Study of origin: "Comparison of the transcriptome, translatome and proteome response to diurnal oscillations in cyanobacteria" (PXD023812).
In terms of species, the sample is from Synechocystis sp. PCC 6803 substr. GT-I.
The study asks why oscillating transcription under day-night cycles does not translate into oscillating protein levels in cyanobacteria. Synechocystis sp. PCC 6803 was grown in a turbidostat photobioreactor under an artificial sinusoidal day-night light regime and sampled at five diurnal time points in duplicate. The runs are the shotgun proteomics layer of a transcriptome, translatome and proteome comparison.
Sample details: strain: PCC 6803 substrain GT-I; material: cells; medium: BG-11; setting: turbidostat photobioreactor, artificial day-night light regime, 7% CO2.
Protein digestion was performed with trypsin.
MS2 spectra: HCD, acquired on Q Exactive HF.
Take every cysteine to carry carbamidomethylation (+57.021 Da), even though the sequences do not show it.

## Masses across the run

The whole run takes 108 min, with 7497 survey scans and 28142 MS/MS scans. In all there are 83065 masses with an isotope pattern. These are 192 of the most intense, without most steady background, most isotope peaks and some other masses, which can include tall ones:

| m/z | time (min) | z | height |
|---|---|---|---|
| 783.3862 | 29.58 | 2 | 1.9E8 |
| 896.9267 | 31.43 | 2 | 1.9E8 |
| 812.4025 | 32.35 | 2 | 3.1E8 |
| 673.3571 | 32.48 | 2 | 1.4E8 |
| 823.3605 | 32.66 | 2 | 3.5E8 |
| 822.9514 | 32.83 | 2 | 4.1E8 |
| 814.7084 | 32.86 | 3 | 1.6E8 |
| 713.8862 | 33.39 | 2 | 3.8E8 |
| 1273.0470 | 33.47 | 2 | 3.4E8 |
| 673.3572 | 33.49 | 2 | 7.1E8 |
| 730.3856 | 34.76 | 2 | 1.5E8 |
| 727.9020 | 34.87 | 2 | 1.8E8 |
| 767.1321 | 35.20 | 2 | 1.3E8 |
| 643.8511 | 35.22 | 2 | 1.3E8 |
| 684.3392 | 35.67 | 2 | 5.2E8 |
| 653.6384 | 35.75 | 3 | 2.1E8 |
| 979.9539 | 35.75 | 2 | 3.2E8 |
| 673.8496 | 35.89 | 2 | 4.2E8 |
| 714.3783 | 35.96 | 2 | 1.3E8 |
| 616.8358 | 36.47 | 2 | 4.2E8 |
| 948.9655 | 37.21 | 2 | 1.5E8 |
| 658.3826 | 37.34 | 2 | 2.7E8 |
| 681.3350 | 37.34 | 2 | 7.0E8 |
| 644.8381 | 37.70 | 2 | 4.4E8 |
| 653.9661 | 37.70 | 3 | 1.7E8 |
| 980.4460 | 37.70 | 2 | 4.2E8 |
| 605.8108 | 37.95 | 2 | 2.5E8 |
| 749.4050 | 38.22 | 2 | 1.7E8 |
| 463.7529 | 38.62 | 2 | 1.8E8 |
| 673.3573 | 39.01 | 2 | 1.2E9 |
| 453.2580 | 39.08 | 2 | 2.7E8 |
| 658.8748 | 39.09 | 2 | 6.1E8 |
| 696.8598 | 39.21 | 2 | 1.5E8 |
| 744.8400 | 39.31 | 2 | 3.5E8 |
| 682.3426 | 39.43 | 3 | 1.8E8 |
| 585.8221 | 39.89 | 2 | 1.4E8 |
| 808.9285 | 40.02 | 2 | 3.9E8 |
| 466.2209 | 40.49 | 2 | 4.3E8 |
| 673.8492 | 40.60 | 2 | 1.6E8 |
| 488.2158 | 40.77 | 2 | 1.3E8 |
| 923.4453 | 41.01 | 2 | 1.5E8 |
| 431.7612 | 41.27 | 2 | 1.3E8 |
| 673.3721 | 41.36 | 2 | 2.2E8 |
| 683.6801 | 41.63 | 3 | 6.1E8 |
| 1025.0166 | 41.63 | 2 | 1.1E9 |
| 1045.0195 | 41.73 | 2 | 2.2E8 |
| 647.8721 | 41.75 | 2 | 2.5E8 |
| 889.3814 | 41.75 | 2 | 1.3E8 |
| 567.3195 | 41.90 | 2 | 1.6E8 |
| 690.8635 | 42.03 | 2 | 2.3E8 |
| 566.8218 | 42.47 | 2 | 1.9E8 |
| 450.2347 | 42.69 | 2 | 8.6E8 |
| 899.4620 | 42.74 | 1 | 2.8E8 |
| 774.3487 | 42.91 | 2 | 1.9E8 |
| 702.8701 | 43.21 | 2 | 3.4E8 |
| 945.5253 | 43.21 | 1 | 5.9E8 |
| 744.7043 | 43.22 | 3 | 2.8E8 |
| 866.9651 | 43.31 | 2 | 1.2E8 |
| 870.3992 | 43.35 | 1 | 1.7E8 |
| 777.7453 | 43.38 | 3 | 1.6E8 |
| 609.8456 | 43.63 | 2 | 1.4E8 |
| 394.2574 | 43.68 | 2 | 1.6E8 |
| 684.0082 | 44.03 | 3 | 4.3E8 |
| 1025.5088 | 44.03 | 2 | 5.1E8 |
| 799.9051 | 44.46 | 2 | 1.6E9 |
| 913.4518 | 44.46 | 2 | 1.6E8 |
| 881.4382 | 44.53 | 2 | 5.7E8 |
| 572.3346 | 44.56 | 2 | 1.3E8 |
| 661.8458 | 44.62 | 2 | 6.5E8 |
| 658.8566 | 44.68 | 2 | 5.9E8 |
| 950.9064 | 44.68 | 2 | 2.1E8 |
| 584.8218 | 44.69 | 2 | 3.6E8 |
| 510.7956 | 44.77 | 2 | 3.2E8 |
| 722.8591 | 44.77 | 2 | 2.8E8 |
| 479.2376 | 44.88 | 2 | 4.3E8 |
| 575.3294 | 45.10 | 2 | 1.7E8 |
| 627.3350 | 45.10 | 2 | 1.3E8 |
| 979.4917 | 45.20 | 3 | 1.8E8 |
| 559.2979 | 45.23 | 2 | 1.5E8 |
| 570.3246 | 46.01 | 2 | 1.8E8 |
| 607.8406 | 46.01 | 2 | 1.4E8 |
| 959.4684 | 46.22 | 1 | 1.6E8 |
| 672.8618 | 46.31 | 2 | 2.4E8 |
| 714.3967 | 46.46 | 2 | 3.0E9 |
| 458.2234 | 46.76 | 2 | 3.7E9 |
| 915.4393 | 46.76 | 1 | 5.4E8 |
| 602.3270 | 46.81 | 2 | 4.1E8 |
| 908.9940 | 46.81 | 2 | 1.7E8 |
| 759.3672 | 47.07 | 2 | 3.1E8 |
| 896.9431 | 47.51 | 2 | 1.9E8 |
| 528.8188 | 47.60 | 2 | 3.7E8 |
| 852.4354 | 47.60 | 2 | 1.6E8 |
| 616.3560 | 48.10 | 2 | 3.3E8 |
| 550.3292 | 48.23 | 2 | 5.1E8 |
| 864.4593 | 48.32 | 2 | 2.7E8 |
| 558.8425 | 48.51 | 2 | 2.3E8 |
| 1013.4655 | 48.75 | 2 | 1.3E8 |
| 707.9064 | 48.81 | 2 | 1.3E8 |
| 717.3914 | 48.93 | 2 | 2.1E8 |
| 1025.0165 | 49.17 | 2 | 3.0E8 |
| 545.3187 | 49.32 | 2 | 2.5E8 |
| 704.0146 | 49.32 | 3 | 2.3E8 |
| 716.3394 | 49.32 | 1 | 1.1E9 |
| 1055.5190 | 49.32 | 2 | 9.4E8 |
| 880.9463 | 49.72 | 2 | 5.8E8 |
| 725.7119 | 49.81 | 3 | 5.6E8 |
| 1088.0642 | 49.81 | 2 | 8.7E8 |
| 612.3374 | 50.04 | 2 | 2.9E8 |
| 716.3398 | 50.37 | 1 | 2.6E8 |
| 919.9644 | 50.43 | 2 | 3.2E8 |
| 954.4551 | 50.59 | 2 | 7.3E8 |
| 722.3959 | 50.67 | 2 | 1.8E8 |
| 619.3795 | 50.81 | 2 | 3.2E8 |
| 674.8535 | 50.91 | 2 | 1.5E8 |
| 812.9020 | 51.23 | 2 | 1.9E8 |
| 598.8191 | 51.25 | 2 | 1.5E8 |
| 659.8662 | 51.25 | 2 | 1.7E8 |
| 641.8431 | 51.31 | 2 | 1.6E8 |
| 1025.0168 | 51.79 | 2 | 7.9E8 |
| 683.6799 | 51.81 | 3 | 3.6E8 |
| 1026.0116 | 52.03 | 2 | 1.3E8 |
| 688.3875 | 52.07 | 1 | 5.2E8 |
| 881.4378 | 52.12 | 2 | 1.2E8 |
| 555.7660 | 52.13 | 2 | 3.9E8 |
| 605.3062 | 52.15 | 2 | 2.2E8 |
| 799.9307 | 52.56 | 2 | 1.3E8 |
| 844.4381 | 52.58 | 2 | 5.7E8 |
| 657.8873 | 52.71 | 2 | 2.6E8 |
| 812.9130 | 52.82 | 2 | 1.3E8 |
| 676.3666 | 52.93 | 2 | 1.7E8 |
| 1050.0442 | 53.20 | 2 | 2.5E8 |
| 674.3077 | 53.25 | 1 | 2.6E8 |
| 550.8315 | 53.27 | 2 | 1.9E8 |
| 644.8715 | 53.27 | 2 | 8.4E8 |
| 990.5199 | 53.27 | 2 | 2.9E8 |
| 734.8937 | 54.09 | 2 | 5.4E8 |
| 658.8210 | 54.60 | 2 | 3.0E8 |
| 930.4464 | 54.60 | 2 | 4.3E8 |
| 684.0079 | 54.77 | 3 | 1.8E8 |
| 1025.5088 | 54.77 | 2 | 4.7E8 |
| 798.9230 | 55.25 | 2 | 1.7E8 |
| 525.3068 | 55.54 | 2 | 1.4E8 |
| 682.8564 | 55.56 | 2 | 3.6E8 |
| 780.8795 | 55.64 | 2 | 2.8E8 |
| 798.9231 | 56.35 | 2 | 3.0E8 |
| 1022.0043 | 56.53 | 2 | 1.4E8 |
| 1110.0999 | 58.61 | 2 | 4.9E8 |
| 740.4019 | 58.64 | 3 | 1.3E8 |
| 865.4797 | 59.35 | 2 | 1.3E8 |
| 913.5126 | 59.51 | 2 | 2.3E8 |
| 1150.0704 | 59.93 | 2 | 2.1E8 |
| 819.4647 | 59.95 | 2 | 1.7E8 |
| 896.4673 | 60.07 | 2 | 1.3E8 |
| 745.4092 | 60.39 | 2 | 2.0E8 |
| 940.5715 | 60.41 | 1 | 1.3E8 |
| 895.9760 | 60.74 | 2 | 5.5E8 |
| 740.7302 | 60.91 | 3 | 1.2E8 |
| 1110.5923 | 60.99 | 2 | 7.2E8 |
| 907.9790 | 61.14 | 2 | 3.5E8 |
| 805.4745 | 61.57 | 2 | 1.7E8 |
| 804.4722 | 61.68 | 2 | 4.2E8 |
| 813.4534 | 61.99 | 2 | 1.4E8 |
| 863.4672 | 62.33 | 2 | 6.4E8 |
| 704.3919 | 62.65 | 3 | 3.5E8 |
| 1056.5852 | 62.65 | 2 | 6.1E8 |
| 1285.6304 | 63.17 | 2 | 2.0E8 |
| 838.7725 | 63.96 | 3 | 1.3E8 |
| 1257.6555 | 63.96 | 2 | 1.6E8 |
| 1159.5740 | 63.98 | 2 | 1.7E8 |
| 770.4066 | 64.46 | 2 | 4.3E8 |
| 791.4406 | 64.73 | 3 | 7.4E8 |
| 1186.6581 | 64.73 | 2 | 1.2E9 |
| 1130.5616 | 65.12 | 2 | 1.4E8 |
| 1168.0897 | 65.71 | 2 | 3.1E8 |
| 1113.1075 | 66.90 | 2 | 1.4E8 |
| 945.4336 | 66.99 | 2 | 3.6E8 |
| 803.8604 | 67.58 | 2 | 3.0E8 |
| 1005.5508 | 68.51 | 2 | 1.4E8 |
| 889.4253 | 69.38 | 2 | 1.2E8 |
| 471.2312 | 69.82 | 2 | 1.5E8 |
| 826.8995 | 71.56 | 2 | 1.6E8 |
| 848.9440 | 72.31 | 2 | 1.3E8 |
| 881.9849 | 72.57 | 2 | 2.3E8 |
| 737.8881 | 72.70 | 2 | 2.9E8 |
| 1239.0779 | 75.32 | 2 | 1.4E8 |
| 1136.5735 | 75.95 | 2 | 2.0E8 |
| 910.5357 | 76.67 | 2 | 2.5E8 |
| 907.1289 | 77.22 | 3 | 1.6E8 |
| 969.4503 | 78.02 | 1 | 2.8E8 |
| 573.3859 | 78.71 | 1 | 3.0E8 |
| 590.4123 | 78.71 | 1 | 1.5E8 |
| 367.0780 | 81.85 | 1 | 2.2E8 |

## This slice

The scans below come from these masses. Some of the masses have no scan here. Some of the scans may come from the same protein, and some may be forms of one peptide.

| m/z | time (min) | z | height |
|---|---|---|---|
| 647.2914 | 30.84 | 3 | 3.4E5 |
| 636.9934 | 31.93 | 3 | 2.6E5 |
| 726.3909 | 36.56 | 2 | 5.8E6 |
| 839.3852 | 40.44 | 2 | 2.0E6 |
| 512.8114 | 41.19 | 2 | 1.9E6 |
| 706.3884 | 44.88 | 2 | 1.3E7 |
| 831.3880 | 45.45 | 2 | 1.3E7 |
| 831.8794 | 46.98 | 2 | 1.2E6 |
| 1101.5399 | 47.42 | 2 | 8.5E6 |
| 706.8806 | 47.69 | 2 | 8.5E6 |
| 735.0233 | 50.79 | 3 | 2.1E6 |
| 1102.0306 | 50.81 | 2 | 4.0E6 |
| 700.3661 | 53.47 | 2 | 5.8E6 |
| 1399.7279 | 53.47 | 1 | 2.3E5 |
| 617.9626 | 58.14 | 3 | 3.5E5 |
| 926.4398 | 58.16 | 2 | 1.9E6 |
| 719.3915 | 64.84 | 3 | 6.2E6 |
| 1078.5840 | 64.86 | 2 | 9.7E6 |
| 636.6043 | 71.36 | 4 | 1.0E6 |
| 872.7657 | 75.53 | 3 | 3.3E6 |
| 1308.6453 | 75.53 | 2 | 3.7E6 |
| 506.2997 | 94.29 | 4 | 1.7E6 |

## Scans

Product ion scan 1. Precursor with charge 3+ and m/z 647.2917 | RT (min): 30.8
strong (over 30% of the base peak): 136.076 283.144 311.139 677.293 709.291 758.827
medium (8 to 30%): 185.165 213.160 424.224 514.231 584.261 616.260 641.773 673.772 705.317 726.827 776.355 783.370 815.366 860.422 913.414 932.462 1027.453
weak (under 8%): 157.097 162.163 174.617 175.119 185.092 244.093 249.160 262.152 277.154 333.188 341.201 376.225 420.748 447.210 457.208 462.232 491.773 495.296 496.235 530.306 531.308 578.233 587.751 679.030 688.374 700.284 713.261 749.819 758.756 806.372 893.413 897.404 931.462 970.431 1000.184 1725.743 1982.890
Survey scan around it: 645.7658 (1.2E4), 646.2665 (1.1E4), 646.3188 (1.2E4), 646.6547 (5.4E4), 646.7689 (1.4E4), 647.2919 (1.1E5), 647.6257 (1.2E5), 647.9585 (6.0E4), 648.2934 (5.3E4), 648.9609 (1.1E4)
Peaks accounted for:
  136.076 Y immonium
  175.119 y1+
  185.165 IV-CO internal
  213.160 IV internal
  244.093 ADG internal
  249.160 YI-CO internal
  262.152 y2+
  277.154 YI internal
  283.144 a2+
  311.139 b2+
  333.188 y3+
  376.225 YIV internal
  424.224 b3+
  457.208 y9++
  462.232 y4+
  514.231 y11++
  584.261 y13-CH4SO++
  587.751 y12++
  616.260 y13++
  641.773 y14-CH4SO++
  673.772 y14++
  677.293 y15-CH4SO++
  700.284 y15-H2O++
  705.317 y7+
  709.291 y15++
  726.827 y16-CH4SO++
  749.819 y16-H2O++
  758.827 y16++
  776.355 y8+
  783.370 y17-CH4SO++
  815.366 y17++
  913.414 b8+
  970.431 b9+
  1027.453 b10+
First choice: FYIVADGM(+15.99)GGHAGGEEASR (prob. 0.99)
Protein: Sll1771 protein (sll1771, P73626)

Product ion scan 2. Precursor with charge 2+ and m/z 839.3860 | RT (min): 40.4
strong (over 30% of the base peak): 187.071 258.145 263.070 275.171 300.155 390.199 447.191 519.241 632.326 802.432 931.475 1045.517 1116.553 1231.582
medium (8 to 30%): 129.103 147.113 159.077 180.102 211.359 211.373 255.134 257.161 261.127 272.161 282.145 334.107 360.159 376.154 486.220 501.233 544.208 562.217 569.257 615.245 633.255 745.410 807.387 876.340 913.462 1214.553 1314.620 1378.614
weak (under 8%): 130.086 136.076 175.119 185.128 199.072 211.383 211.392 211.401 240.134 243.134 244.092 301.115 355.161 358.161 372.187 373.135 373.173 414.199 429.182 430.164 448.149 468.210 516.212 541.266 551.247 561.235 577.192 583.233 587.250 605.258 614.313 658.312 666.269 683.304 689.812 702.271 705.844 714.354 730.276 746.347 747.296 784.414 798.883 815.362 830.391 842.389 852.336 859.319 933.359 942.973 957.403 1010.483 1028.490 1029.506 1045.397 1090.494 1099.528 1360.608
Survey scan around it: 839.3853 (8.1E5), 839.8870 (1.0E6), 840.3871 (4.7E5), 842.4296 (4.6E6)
Peaks accounted for:
  129.103 y1-H2O+
  130.086 y1-NH3+
  147.113 y1+
  159.077 a2+
  185.128 AL internal
  187.071 b2+
  243.134 LE internal
  244.092 NE internal
  257.161 y2-H2O+
  258.145 y2-NH3+
  261.127 LM(+15.99) internal
  263.070 M(+15.99)D internal
  272.161 a3+
  275.171 y2+
  282.145 b3-H2O+
  300.155 b3+
  301.115 DAN internal
  334.107 M(+15.99)DA internal
  358.161 LED internal
  372.187 y3-H2O+
  373.135 EDQ internal
  373.173 y3-NH3+
  376.154 LM(+15.99)D internal
  390.199 y3+
  414.199 NEGI internal
  429.182 b4-H2O+
  447.191 b4+
  448.149 M(+15.99)DAN internal
  486.220 LEDQ internal
  501.233 y4-H2O+
  519.241 y4+
  544.208 b5-H2O+
  562.217 b5+
  569.257 b6-CH4SO+
  605.258 a6+
  614.313 y5-H2O+
  615.245 b6-H2O+
  632.326 y5+
  633.255 b6+
  683.304 b7-CH4SO+
  689.812 y12++
  714.354 y13-CH4SO++
  730.276 b7-NH3+
  745.410 y6+
  746.347 y13++
  747.296 b7+
  784.414 y7-H2O+
  802.432 y7+
  807.387 precursor-CH4SO++
  859.319 b8-NH3+
  876.340 b8+
  913.462 y8-H2O+
  931.475 y8+
  933.359 b9+
  1028.490 y9-NH3+
  1045.517 y9+
  1099.528 y10-NH3+
  1116.553 y10+
  1214.553 y11-NH3+
  1231.582 y11+
  1314.620 y12-CH4SO+
  1360.608 y12-H2O+
  1378.614 y12+
First choice: DALM(+15.99)DANEGILEDQK (prob. 0.99)
Protein: Sll1771 protein (sll1771, P73626)

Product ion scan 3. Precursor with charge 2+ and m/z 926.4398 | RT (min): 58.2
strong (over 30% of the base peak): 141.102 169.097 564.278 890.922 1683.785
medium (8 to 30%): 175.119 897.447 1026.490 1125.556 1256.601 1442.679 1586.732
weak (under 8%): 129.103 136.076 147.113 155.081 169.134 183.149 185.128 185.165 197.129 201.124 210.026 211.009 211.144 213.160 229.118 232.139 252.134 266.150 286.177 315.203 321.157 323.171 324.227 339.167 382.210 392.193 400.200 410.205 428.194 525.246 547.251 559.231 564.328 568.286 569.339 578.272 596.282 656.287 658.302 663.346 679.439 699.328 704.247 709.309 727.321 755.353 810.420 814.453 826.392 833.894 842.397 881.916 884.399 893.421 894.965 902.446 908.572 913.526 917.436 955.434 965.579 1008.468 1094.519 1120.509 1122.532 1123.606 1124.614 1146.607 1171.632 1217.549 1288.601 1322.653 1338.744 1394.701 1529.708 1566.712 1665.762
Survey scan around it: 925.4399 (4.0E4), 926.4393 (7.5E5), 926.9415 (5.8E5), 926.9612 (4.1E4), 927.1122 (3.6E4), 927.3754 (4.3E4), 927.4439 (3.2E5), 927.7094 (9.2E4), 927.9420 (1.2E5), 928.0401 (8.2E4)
Peaks accounted for:
  136.076 Y immonium
  141.102 a2+
  155.081 PG internal
  169.097 b2+
  169.134 VP-CO internal
  175.119 y1+
  197.129 VP internal
  201.124 VE-CO internal
  229.118 VE internal
  252.134 PPG internal
  266.150 b3+
  323.171 b4+
  339.167 PPGS internal
  382.210 a5+
  392.193 b5-H2O+
  410.205 b5+
  428.194 PGSW internal
  525.246 PPGSW internal
  547.251 y4-NH3+
  559.231 PGSWM internal
  564.278 y4+
  568.286 a6+
  578.272 b6-H2O+
  596.282 b6+
  656.287 PPGSWM internal
  658.302 PGSWMV internal
  663.346 y5+
  699.328 a7+
  709.309 b7-H2O+
  727.321 b7+
  810.420 y6+
  826.392 b8+
  842.397 y14++
  881.916 y15-H2O++
  890.922 y15++
  897.447 y7+
  917.436 precursor-H2O++
  955.434 b9+
  1026.490 y8+
  1125.556 y9+
  1256.601 y10+
  1288.601 b12+
  1442.679 y11+
  1529.708 y12+
  1586.732 y13+
  1665.762 y14-H2O+
  1683.785 y14+
First choice: APPGSWMVESFVPYER (prob. 0.99)
Protein: N5-carboxyaminoimidazole ribonucleotide synthase (purK, P74724)

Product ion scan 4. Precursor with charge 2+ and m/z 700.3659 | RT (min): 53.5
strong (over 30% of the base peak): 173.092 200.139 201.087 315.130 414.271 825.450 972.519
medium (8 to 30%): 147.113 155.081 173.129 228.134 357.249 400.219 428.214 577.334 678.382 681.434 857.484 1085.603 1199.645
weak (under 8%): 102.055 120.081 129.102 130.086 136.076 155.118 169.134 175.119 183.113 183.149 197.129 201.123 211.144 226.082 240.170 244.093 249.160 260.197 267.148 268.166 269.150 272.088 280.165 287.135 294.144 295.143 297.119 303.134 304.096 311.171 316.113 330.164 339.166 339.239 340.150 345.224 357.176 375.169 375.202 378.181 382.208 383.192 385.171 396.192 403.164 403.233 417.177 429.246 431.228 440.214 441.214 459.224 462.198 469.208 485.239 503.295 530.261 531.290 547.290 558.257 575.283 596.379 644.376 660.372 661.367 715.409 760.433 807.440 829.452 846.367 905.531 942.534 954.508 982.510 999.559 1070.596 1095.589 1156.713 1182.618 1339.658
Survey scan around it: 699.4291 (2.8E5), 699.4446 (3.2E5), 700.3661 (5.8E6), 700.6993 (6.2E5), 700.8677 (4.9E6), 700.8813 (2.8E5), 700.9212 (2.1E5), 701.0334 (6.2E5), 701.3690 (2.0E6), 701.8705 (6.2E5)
Peaks accounted for:
  102.055 E immonium
  120.081 F immonium
  129.102 y1-H2O+
  130.086 y1-NH3+
  136.076 Y immonium
  147.113 y1+
  155.081 GP internal
  173.092 a2+
  183.149 PI-CO internal
  200.139 NI-CO internal
  201.087 b2+
  211.144 PI internal
  226.082 EN-H2O internal
  228.134 NI internal
  244.093 EN internal
  260.197 y2+
  267.148 FF-CO internal
  268.166 GPI internal
  287.135 a3+
  295.143 FF internal
  297.119 b3-H2O+
  315.130 b3+
  339.166 ENI-H2O internal
  339.239 y3-H2O+
  357.176 ENI internal
  357.249 y3+
  375.202 NIF internal
  378.181 FFT-H2O internal
  396.192 FFT internal
  400.219 a4+
  414.271 y4+
  428.214 b4+
  431.228 YGPI internal
  469.208 FTYG internal
  547.290 a5+
  558.257 b5-NH3+
  575.283 b5+
  577.334 y5+
  660.372 y6-H2O+
  678.382 y6+
  807.440 y7-H2O+
  825.450 y7+
  954.508 y8-H2O+
  972.519 y8+
  1085.603 y9+
  1182.618 y10-NH3+
  1199.645 y10+
First choice: AENIFFTYGPIK (prob. 0.99)
Protein: Slr1506 protein (slr1506, P73946)

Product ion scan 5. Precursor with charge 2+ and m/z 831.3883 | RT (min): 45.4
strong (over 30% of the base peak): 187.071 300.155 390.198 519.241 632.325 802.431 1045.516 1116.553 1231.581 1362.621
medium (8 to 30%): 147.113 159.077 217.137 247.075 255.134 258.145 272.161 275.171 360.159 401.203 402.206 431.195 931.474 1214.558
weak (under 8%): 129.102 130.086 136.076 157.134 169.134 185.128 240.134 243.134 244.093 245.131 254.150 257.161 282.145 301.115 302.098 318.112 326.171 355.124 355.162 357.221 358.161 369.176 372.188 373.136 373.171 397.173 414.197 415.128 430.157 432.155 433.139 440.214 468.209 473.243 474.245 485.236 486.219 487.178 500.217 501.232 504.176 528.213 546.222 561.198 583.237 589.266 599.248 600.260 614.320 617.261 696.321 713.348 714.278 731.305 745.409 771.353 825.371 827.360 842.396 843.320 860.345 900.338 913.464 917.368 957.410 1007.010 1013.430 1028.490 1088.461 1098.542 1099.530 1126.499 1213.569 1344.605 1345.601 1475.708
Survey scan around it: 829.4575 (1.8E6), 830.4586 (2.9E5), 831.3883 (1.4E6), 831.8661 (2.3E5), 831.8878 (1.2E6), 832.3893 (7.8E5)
Against scan 2, the neutral mass is about 16.00 Da lighter. Shared peaks include scan 2's y4+, y5+, y6+, y7+, y8+, y9+, y10+ and y11+. Moved by the same mass: scan 2's b4+ to 431.195, b5+ to 546.222, b6+ to 617.261, b7+ to 731.305, b8+ to 860.345.
Peaks accounted for:
  129.102 y1-H2O+
  130.086 y1-NH3+
  147.113 y1+
  157.134 AL-CO internal
  159.077 a2+
  185.128 AL internal
  187.071 b2+
  217.137 LM-CO internal
  243.134 LE internal
  244.093 NE internal
  245.131 LM internal
  247.075 MD internal
  257.161 y2-H2O+
  258.145 y2-NH3+
  272.161 a3+
  275.171 y2+
  282.145 b3-H2O+
  300.155 b3+
  301.115 DAN internal
  318.112 MDA internal
  355.124 EDQ-H2O internal
  358.161 LED internal
  360.159 LMD internal
  372.188 y3-H2O+
  373.136 EDQ internal
  373.171 y3-NH3+
  390.198 y3+
  414.197 NEGI internal
  430.157 DANE internal
  431.195 b4+
  432.155 MDAN internal
  486.219 LEDQ internal
  501.232 y4-H2O+
  519.241 y4+
  528.213 b5-H2O+
  546.222 b5+
  589.266 a6+
  599.248 b6-H2O+
  614.320 y5-H2O+
  617.261 b6+
  632.325 y5+
  714.278 b7-NH3+
  731.305 b7+
  745.409 y6+
  802.431 y7+
  843.320 b8-NH3+
  860.345 b8+
  900.338 b9-NH3+
  913.464 y8-H2O+
  917.368 b9+
  931.474 y8+
  1013.430 b10-NH3+
  1028.490 y9-NH3+
  1045.516 y9+
  1098.542 y10-H2O+
  1099.530 y10-NH3+
  1116.553 y10+
  1126.499 b11-NH3+
  1213.569 y11-H2O+
  1214.558 y11-NH3+
  1231.581 y11+
  1344.605 y12-H2O+
  1345.601 y12-NH3+
  1362.621 y12+
  1475.708 y13+
First choice: DALMDANEGILEDQK (prob. 0.99)
Protein: Sll1771 protein (sll1771, P73626)

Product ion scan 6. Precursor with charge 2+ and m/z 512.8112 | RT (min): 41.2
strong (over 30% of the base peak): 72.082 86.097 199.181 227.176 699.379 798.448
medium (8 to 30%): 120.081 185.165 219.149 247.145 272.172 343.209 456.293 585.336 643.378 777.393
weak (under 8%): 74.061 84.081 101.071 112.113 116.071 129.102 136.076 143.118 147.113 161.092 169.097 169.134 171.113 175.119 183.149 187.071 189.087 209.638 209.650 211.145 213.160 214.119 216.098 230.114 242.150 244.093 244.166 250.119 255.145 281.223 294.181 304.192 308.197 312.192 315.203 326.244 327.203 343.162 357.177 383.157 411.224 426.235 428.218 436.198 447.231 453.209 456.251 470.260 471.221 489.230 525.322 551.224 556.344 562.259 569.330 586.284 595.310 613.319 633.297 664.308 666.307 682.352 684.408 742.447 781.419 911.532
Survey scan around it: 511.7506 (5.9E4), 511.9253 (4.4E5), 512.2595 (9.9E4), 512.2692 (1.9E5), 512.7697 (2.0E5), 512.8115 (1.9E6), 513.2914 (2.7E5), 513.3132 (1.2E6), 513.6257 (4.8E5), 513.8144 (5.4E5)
Peaks accounted for:
  72.082 V immonium
  86.097 L/I immonium
  169.097 AP internal
  175.119 y1+
  185.165 LV-CO internal
  199.181 a2+
  213.160 LV internal
  214.119 VN internal
  216.098 NE-CO internal
  227.176 b2+
  244.093 NE internal
  255.145 y2-NH3+
  272.172 y2+
  326.244 b3+
  327.203 LVN internal
  343.162 VNE internal
  343.209 y3+
  357.177 NEL internal
  411.224 ELAP internal
  428.218 NELA internal
  456.293 y4+
  569.330 b5+
  585.336 y5+
  682.352 y6-NH3+
  699.379 y6+
  781.419 y7-NH3+
  798.448 y7+
  911.532 y8+
First choice: LLVNELAPR (prob. 0.99)
Protein: N5-carboxyaminoimidazole ribonucleotide synthase (purK, P74724)

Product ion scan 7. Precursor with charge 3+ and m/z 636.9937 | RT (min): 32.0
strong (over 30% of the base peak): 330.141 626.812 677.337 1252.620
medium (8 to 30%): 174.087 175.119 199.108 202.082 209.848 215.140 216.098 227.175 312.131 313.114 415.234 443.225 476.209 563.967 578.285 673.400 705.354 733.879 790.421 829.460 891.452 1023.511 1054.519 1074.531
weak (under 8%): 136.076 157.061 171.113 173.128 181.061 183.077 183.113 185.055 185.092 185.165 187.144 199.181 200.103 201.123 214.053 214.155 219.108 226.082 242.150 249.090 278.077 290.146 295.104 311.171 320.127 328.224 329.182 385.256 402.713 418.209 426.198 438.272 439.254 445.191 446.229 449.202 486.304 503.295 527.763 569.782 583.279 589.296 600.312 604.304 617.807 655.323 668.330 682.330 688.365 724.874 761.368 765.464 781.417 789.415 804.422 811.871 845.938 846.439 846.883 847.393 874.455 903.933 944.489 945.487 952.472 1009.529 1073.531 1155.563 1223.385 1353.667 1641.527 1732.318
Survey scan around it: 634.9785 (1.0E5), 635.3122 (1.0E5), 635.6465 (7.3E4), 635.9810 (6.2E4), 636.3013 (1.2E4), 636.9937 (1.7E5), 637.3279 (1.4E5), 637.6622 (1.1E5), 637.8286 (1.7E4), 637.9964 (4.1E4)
Peaks accounted for:
  136.076 Y immonium
  171.113 TP-CO internal
  174.087 a2+
  175.119 y1+
  185.055 b2-NH3+
  187.144 LT-CO internal
  199.108 TP internal
  199.181 IL-CO internal
  202.082 b2+
  214.155 QI-CO internal
  215.140 LT internal
  216.098 SQ internal
  227.175 IL internal
  242.150 QI internal
  290.146 y2+
  311.171 SQI-H2O internal
  312.131 b3-H2O+
  313.114 b3-NH3+
  328.224 ILT internal
  329.182 SQI internal
  330.141 b3+
  402.713 y7++
  415.234 a4+
  426.198 b4-NH3+
  443.225 b4+
  446.229 y8++
  449.202 PTYS internal
  476.209 y4+
  527.763 y9++
  578.285 y10++
  604.304 y5+
  617.807 y11-H2O++
  626.812 y11++
  668.330 y12-H2O++
  677.337 y12++
  705.354 y6+
  724.874 y13-H2O++
  733.879 y13++
  781.417 y14-H2O++
  790.421 y14++
  804.422 y7+
  845.938 y15-NH3++
  846.439 y15-NH3++ isotope
  891.452 y8+
  1054.519 y9+
  1155.563 y10+
  1252.620 y11+
  1353.667 y12+
First choice: NSQILTPTYSVTKGEDR (prob. 0.99)
Protein: Membrane protein insertase YidC (yidC, P74155)
Likely also present: VTEDPM(+15.99)VTPLR (2+), giving b2+ 201.123, y3+ 385.256, b4+ 445.191, y4+ 486.304, y7+ 829.460, y8+ 944.489, y9+ 1073.531

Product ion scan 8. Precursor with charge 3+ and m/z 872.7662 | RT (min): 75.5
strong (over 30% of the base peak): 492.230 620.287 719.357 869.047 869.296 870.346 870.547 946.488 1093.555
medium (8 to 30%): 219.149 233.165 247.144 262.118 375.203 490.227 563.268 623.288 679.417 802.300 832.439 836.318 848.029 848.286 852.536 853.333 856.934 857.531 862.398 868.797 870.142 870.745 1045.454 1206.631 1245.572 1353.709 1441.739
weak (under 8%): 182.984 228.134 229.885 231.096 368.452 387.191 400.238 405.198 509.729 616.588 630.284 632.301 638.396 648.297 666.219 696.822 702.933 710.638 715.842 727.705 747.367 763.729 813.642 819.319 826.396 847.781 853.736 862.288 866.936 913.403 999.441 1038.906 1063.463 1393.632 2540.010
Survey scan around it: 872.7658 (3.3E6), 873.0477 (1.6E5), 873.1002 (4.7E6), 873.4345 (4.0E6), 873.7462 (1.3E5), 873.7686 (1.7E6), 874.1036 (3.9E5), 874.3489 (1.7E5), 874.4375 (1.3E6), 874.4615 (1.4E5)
Peaks accounted for:
  219.149 a2+
  228.134 VQ internal
  247.144 b2+
  262.118 FN internal
  375.203 b3+
  387.191 y3-H2O+
  405.198 y3+
  490.227 b4+
  492.230 y4+
  563.268 y5+
  620.287 y6+
  630.284 b6-H2O+
  648.297 b6+
  719.357 y7+
  747.367 b7+
  832.439 y8+
  862.398 b8+
  946.488 y9+
  1045.454 b10-H2O+
  1063.463 b10+
  1093.555 y10+
  1206.631 y11+
  1245.572 b12-H2O+
  1353.709 y12+
  1393.632 b13-NH3+
First choice: FVQDGTVDSNLSFLFNLVGASEEK (prob. 0.99)
Protein: Slr1506 protein (slr1506, P73946)

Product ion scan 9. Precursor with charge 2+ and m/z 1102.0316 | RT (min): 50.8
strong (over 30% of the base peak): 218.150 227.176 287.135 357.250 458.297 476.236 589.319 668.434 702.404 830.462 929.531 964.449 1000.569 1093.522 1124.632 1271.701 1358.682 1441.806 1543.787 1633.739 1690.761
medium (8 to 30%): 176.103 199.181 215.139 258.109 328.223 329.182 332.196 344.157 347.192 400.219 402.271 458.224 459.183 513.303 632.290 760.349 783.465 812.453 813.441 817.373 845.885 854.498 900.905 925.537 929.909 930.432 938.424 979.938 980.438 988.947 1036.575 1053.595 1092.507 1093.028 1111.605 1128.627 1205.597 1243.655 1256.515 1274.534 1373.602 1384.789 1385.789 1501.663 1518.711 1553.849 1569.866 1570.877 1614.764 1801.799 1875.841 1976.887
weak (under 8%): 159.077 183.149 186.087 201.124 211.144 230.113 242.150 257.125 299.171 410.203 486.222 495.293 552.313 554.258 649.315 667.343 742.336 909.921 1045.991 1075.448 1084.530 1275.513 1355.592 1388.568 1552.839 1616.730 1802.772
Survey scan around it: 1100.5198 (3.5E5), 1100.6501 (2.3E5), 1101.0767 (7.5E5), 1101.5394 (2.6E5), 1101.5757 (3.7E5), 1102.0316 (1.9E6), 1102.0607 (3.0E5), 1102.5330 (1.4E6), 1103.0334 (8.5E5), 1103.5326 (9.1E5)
Peaks accounted for:
  159.077 TG internal
  186.087 GQ internal
  199.181 a2+
  201.124 y2-NH3+
  215.139 LT internal
  218.150 y2+
  227.176 b2+
  242.150 QL internal
  287.135 TGQ internal
  299.171 QAV internal
  328.223 b3+
  329.182 y3-H2O+
  344.157 TGQG internal
  347.192 y3+
  400.219 LTGQ internal
  458.224 y4-H2O+
  476.236 y4+
  495.293 b5-H2O+
  513.303 b5+
  552.313 b6-H2O+
  589.319 y5+
  667.343 b7-H2O+
  702.404 y6+
  812.453 y7-H2O+
  813.441 y7-NH3+
  817.373 y14++
  830.462 y7+
  845.885 y15++
  900.905 y16-H2O++
  909.921 y16++
  929.531 y8+
  929.909 y17-NH3++
  938.424 y17++
  979.938 y18-H2O++
  980.438 y18-NH3++
  988.947 y18++
  1000.569 y9+
  1093.028 precursor-H2O++
  1093.522 precursor-NH3++
  1111.605 y10-NH3+
  1128.627 y10+
  1243.655 y11+
  1256.515 b12-H2O+
  1274.534 b12+
  1355.592 b13-H2O+
  1358.682 y12+
  1373.602 b13+
  1501.663 b14+
  1518.711 y13+
  1633.739 y14+
  1690.761 y15+
  1801.799 y16-NH3+
  1875.841 y17+
  1976.887 y18+
First choice: ILTGQGN(+0.98)CDDQAVQLIEEAK (prob. 0.99)
Protein: Sll1771 protein (sll1771, P73626)

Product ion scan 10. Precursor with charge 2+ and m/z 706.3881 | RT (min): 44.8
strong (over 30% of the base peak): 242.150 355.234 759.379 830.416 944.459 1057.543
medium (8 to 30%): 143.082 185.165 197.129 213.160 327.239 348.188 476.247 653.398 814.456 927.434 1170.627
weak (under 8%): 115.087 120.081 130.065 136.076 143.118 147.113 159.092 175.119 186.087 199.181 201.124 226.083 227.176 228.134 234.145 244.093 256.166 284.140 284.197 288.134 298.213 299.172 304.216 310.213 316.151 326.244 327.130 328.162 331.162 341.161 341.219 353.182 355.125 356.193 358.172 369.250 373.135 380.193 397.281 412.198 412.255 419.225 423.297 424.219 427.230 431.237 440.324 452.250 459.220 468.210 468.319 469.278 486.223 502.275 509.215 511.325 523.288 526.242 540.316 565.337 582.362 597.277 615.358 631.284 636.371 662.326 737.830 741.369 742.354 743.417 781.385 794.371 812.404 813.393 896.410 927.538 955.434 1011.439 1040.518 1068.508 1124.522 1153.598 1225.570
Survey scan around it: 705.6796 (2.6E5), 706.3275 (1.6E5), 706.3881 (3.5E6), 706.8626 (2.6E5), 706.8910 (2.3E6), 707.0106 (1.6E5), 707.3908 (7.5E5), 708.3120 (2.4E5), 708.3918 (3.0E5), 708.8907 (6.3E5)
Peaks accounted for:
  115.087 a2+
  143.082 b2+
  147.113 y1+
  159.092 W immonium
  185.165 VI-CO internal
  186.087 NA internal
  199.181 IL-CO internal
  213.160 VI internal
  227.176 IL internal
  228.134 LN internal
  234.145 y2+
  242.150 b3+
  284.140 PW internal
  284.197 AVI internal
  299.172 LNA internal
  326.244 VIL internal
  327.239 a4+
  331.162 y3-NH3+
  341.161 PWG internal
  341.219 ILN internal
  348.188 y3+
  355.234 b4+
  380.193 y7++
  397.281 AVIL internal
  412.198 APWG internal
  412.255 ILNA internal
  419.225 y4+
  440.324 a5+
  459.220 y5-NH3+
  468.319 b5+
  476.247 y5+
  526.242 PWGAN internal
  565.337 b6-NH3+
  582.362 b6+
  636.371 b7-NH3+
  653.398 b7+
  662.326 y6+
  741.369 y7-H2O+
  742.354 y7-NH3+
  759.379 y7+
  812.404 y8-H2O+
  813.393 y8-NH3+
  830.416 y8+
  927.434 y9-NH3+
  944.459 y9+
  1040.518 y10-NH3+
  1057.543 y10+
  1153.598 y11-NH3+
  1170.627 y11+
First choice: AAVILNAPWGANSK (prob. 0.99)
Protein: Slr1506 protein (slr1506, P73946)
Likely also present: WTIDDSENLYR (2+), giving y1+ 175.119, b2+ 288.134, y6+ 781.385, y7+ 896.410, y8+ 1011.439, y9+ 1124.522, y10+ 1225.570

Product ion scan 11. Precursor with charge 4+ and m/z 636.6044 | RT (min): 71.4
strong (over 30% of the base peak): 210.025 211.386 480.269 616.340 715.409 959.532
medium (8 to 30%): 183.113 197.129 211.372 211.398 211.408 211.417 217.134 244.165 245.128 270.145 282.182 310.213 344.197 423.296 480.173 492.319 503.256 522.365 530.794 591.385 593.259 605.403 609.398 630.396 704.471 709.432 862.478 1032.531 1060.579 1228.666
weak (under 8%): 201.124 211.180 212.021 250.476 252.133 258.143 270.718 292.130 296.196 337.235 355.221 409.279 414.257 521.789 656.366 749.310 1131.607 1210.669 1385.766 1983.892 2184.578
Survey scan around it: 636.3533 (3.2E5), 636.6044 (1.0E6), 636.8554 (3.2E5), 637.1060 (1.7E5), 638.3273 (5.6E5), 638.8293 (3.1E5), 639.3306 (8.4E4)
Peaks accounted for:
  183.113 b2-H2O+
  197.129 VP internal
  201.124 b2+
  217.134 PF-CO internal
  245.128 PF internal
  252.133 y4++
  270.145 PAT internal
  282.182 b3-H2O+
  296.196 VPV internal
  310.213 PVL internal
  344.197 PFV internal
  409.279 VPVL internal
  423.296 PVLL internal
  480.269 y8++
  503.256 y4+
  521.789 y9-H2O++
  530.794 y9++
  591.385 b6-H2O+
  609.398 b6+
  616.340 y5+
  704.471 b7-H2O+
  715.409 y6+
  862.478 y7+
  959.532 y8+
  1060.579 y9+
  1131.607 y10+
  1210.669 y11-H2O+
  1228.666 y11+
First choice: VTVPVLLLGGSYDPATPFVLEQAR with an M+1 precursor (prob. 0.90)
Protein: Slr1506 protein (slr1506, P73946)

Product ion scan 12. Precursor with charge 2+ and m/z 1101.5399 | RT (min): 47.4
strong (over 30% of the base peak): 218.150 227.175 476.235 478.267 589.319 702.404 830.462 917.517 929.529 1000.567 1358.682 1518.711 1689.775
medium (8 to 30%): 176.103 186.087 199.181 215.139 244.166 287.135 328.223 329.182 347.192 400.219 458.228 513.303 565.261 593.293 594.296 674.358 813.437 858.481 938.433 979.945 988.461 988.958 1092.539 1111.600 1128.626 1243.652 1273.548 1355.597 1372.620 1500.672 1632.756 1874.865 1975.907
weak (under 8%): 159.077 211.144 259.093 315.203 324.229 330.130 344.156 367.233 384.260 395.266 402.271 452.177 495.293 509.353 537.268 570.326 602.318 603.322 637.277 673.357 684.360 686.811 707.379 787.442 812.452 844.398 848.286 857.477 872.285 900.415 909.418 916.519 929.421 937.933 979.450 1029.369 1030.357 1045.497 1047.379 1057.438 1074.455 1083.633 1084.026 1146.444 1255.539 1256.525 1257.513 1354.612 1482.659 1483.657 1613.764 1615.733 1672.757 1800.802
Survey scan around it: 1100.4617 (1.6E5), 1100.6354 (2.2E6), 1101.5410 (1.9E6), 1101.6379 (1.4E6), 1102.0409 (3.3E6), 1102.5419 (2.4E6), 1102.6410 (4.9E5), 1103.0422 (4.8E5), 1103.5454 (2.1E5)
Compared with scan 9, the neutral mass is about 0.98 Da lighter. The peaks in common include that scan's y6+, y7+, y8+, y9+, y10+, y11+, y12+ and y13+. Shifted by that mass: that scan's b12+ to 1273.548, b13+ to 1372.620, b14+ to 1500.672, y14+ to 1632.756, y15+ to 1689.775.
Peaks accounted for:
  159.077 TG internal
  186.087 GQ internal
  199.181 a2+
  215.139 LT internal
  218.150 y2+
  227.175 b2+
  259.093 EE internal
  287.135 TGQ internal
  328.223 b3+
  329.182 y3-H2O+
  330.130 EEA internal
  344.156 TGQG internal
  347.192 y3+
  367.233 b4-H2O+
  400.219 LTGQ internal
  458.228 y4-H2O+
  476.235 y4+
  495.293 b5-H2O+
  513.303 b5+
  570.326 b6+
  589.319 y5+
  702.404 y6+
  812.452 y7-H2O+
  813.437 y7-NH3+
  830.462 y7+
  844.398 b8+
  900.415 y16-H2O++
  909.418 y16++
  929.421 y17-NH3++
  929.529 y8+
  937.933 y17++
  938.433 y17++ isotope
  979.450 y18-H2O++
  979.945 y18-NH3++
  988.461 y18++
  988.958 y18++ isotope
  1000.567 y9+
  1074.455 b10+
  1092.539 precursor-H2O++
  1111.600 y10-NH3+
  1128.626 y10+
  1243.652 y11+
  1255.539 b12-H2O+
  1256.525 b12-NH3+
  1273.548 b12+
  1354.612 b13-H2O+
  1355.597 b13-NH3+
  1358.682 y12+
  1372.620 b13+
  1482.659 b14-H2O+
  1483.657 b14-NH3+
  1500.672 b14+
  1518.711 y13+
  1613.764 b15+
  1615.733 y14-NH3+
  1632.756 y14+
  1672.757 y15-NH3+
  1689.775 y15+
  1800.802 y16-NH3+
  1874.865 y17+
  1975.907 y18+
First choice: ILTGQGNCDDQAVQLIEEAK (prob. 0.99)
Protein: Sll1771 protein (sll1771, P73626)

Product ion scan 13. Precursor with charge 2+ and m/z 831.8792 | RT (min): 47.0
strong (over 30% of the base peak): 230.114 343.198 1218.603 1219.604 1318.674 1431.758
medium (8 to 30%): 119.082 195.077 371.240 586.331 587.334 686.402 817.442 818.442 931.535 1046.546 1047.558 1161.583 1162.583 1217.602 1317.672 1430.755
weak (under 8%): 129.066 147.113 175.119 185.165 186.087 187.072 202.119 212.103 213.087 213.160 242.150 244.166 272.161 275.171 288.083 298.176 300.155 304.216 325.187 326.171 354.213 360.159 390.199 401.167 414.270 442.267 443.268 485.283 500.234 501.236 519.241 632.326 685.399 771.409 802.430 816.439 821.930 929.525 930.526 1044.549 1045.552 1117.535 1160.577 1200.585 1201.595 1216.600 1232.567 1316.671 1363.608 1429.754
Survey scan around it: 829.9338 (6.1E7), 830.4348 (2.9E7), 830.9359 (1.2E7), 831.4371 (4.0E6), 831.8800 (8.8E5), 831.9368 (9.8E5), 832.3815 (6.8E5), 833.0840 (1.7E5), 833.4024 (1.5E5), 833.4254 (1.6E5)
Compared with scan 5, the neutral mass is about 0.98 Da heavier. Shared peaks include that scan's b2+, b3+, y1+, y2+, y3+, y4+, y5+ and y7+. Shifted by that mass: that scan's y10+ to 1117.535, y11+ to 1232.567, y12+ to 1363.608.
Peaks accounted for:
  147.113 y1+
  187.072 b2+
  272.161 a3+
  275.171 y2+
  300.155 b3+
  390.199 y3+
  519.241 y4+
  632.326 y5+
  802.430 y7+
  1117.535 y10+
  1232.567 y11+
  1363.608 y12+
First choice: DALMDAN(+0.98)EGILEDQK (prob. 0.85)
Protein: Sll1771 protein (sll1771, P73626)

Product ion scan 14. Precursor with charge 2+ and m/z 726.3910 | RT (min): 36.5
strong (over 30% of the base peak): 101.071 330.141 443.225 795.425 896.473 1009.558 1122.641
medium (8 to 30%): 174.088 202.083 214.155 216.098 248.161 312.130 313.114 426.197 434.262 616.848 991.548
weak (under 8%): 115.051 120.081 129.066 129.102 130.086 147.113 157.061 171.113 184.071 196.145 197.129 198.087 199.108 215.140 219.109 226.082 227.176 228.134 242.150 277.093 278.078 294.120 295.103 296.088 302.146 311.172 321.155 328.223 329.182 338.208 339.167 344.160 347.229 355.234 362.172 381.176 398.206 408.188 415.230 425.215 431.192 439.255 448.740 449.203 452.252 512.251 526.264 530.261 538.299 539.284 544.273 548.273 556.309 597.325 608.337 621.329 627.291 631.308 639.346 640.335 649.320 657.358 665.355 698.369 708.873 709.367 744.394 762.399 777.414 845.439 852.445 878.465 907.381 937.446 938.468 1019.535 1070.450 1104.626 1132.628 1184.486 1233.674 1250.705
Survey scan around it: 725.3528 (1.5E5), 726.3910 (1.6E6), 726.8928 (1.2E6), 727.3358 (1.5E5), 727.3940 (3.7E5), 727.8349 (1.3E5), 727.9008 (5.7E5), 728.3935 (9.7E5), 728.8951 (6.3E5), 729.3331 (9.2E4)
Against scan 7, this peptide measures about 457.19 Da lighter. Shared peaks include scan 7's b2+, b3+ and b4+. Shifted by that mass: that scan's y5+ to 147.113 (y1+ here), y6+ to 248.161 (y2+ here), y7+ to 347.229 (y3+ here), y8+ to 434.262 (y4+ here), y9+ to 597.325 (y5+ here).
Peaks accounted for:
  101.071 Q immonium
  129.102 y1-H2O+
  130.086 y1-NH3+
  147.113 y1+
  171.113 TP-CO internal
  174.088 a2+
  184.071 b2-H2O+
  197.129 LT-H2O internal
  198.087 SQ-H2O internal
  199.108 TP internal
  202.083 b2+
  214.155 QI-CO internal
  215.140 LT internal
  216.098 SQ internal
  227.176 IL internal
  242.150 QI internal
  248.161 y2+
  302.146 a3+
  311.172 SQI-H2O internal
  312.130 b3-H2O+
  313.114 b3-NH3+
  328.223 ILT internal
  329.182 SQI internal
  330.141 b3+
  344.160 PTY-H2O internal
  347.229 y3+
  355.234 QIL internal
  362.172 PTY internal
  415.230 a4+
  425.215 b4-H2O+
  426.197 b4-NH3+
  434.262 y4+
  443.225 b4+
  448.740 y8++
  449.203 PTYS internal
  538.299 b5-H2O+
  539.284 b5-NH3+
  548.273 PTYSV internal
  556.309 b5+
  597.325 y5+
  616.848 y11-H2O++
  639.346 b6-H2O+
  640.335 b6-NH3+
  649.320 PTYSVT internal
  657.358 b6+
  698.369 y6+
  777.414 y7-H2O+
  795.425 y7+
  878.465 y8-H2O+
  896.473 y8+
  991.548 y9-H2O+
  1009.558 y9+
  1104.626 y10-H2O+
  1122.641 y10+
  1233.674 y11-NH3+
  1250.705 y11+
First choice: NSQILTPTYSVTK (prob. 0.99)
Protein: Membrane protein insertase YidC (yidC, P74155)

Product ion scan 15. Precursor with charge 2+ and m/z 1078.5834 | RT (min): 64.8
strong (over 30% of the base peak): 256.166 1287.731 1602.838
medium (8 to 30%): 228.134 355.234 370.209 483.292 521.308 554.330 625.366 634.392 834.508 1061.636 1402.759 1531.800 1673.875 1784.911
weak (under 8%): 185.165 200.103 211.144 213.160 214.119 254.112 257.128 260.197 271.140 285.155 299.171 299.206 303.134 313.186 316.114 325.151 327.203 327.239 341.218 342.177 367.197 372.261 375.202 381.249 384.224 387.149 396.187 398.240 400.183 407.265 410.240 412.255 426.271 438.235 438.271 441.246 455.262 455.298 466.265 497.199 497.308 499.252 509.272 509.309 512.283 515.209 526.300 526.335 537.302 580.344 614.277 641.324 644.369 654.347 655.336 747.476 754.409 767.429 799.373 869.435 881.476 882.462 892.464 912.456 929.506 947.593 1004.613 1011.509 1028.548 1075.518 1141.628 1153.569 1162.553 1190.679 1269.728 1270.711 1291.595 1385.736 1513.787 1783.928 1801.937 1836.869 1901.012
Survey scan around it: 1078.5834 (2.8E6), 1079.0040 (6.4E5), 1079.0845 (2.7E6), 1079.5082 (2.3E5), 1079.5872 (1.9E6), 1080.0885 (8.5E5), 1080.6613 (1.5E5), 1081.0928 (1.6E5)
Peaks accounted for:
  185.165 IV-CO internal
  200.103 QA internal
  213.160 IV internal
  228.134 VQ internal
  256.166 b3+
  260.197 y2+
  271.140 QAA internal
  299.171 VQA internal
  316.114 AED internal
  327.239 a4+
  341.218 IVQ internal
  355.234 b4+
  370.209 VQAA internal
  375.202 INF internal
  387.149 AAED internal
  400.183 QAAE internal
  407.265 y3+
  412.255 AIVQ internal
  455.298 a5+
  466.265 b5-NH3+
  483.292 b5+
  521.308 y4+
  526.335 a6+
  537.302 b6-NH3+
  554.330 b6+
  625.366 b7+
  634.392 y5+
  644.369 y12++
  747.476 y6+
  754.409 b8+
  834.508 y7+
  869.435 b9+
  892.464 y17-H2O++
  947.593 y8+
  1004.613 y9+
  1061.636 y10+
  1190.679 y11+
  1269.728 y12-H2O+
  1270.711 y12-NH3+
  1287.731 y12+
  1385.736 y13-NH3+
  1402.759 y13+
  1513.787 y14-H2O+
  1531.800 y14+
  1602.838 y15+
  1673.875 y16+
  1783.928 y17-H2O+
  1784.911 y17-NH3+
  1801.937 y17+
  1901.012 y18+
First choice: AAIVQAAEDPEGGLSLINFIK (prob. 0.99)
Protein: Slr1506 protein (slr1506, P73946)

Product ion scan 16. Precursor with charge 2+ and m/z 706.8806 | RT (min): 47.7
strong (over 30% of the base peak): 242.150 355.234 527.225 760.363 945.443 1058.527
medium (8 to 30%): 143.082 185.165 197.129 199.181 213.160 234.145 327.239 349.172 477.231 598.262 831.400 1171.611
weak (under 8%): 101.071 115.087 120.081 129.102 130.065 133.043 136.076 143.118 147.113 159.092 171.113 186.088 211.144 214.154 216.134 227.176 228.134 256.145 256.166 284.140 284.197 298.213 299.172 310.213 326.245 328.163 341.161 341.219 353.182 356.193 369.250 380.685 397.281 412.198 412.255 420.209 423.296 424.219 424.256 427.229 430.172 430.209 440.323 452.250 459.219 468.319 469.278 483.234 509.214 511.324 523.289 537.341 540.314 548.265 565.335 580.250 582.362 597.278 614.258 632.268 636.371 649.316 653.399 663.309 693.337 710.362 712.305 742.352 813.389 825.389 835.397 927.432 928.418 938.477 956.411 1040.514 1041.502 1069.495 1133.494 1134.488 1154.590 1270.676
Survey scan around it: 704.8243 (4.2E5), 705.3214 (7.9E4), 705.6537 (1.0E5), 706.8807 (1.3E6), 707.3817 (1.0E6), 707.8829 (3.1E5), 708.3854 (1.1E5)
Relative to scan 10, this peptide measures about 0.98 Da heavier. The peaks in common include that scan's b2+, b3+, b4+, b5+, b6+, b7+, y1+ and y2+. Shifted by that mass: scan 10's y3+ to 349.172, y4+ to 420.209, y5+ to 477.231, y6+ to 663.309, y7+ to 760.363.
Peaks accounted for:
  115.087 a2+
  129.102 y1-H2O+
  143.082 b2+
  143.118 AV-CO internal
  147.113 y1+
  159.092 W immonium
  171.113 AV internal
  185.165 VI-CO internal
  186.088 NA internal
  199.181 IL-CO internal
  213.160 VI internal
  214.154 a3+
  216.134 y2-H2O+
  227.176 IL internal
  228.134 LN internal
  234.145 y2+
  242.150 b3+
  256.145 PW-CO internal
  284.140 PW internal
  284.197 AVI internal
  299.172 LNA internal
  326.245 VIL internal
  327.239 a4+
  341.161 PWG internal
  341.219 ILN internal
  349.172 y3+
  355.234 b4+
  380.685 y7++
  397.281 AVIL internal
  412.198 APWG internal
  412.255 ILNA internal
  420.209 y4+
  430.172 WGAN(+0.98) internal
  440.323 a5+
  459.219 y5-H2O+
  468.319 b5+
  477.231 y5+
  527.225 PWGAN(+0.98) internal
  565.335 b6-NH3+
  582.362 b6+
  614.258 PWGAN(+0.98)S internal
  636.371 b7-NH3+
  653.399 b7+
  663.309 y6+
  742.352 y7-H2O+
  760.363 y7+
  813.389 y8-H2O+
  831.400 y8+
  927.432 y9-H2O+
  928.418 y9-NH3+
  945.443 y9+
  1040.514 y10-H2O+
  1041.502 y10-NH3+
  1058.527 y10+
  1154.590 y11-NH3+
  1171.611 y11+
  1270.676 y12+
First choice: AAVILNAPWGAN(+0.98)SK (prob. 0.99)
Protein: Slr1506 protein (slr1506, P73946)

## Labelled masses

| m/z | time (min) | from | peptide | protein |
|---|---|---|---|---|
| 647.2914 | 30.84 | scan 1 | FYIVADGM(+15.99)GGHAGGEEASR | Sll1771 protein (P73626) |
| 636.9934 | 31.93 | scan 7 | NSQILTPTYSVTKGEDR | yidC |
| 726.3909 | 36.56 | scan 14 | NSQILTPTYSVTK | yidC |
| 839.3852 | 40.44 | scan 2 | DALM(+15.99)DANEGILEDQK | Sll1771 protein (P73626) |
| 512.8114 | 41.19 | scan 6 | LLVNELAPR | purK |
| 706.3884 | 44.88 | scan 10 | AAVILNAPWGANSK | Slr1506 protein (P73946) |
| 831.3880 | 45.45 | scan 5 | DALMDANEGILEDQK | Sll1771 protein (P73626) |
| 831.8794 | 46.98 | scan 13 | DALMDAN(+0.98)EGILEDQK | Sll1771 protein (P73626) |
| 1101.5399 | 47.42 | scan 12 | ILTGQGNCDDQAVQLIEEAK | Sll1771 protein (P73626) |
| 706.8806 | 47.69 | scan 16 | AAVILNAPWGAN(+0.98)SK | Slr1506 protein (P73946) |
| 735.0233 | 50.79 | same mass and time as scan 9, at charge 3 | ILTGQGN(+0.98)CDDQAVQLIEEAK | Sll1771 protein (P73626) |
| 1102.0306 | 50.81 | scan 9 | ILTGQGN(+0.98)CDDQAVQLIEEAK | Sll1771 protein (P73626) |
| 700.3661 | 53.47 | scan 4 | AENIFFTYGPIK | Slr1506 protein (P73946) |
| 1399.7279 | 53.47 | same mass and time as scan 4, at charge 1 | AENIFFTYGPIK | Slr1506 protein (P73946) |
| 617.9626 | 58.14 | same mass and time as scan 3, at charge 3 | APPGSWMVESFVPYER | purK |
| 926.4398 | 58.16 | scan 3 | APPGSWMVESFVPYER | purK |
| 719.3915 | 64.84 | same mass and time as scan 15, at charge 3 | AAIVQAAEDPEGGLSLINFIK | Slr1506 protein (P73946) |
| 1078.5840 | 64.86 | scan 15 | AAIVQAAEDPEGGLSLINFIK | Slr1506 protein (P73946) |
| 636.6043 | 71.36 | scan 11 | VTVPVLLLGGSYDPATPFVLEQAR with an M+1 precursor | Slr1506 protein (P73946) |
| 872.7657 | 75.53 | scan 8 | FVQDGTVDSNLSFLFNLVGASEEK | Slr1506 protein (P73946) |
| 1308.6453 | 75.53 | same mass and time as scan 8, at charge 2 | FVQDGTVDSNLSFLFNLVGASEEK | Slr1506 protein (P73946) |
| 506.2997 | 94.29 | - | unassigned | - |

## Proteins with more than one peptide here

- Scans 1, 2, 5, 9, 12 and 13: 3 peptides of Sll1771 protein (sll1771, P73626). These scans cover residues 38-56, 82-96 and 213-232 of its 254 residues.
- Scans 3 and 6: 2 peptides of N5-carboxyaminoimidazole ribonucleotide synthase (purK, P74724). These scans cover residues 166-181 and 264-272 of its 388 residues.
- Scans 4, 8, 10, 11, 15 and 16: 5 peptides of Slr1506 protein (slr1506, P73946). These scans cover residues 77-88, 99-122, 157-170, 175-195 and 465-488 of its 622 residues.
- Scans 7 and 14: 2 peptides of Membrane protein insertase YidC (yidC, P74155). These scans cover residues 199-215 of its 384 residues.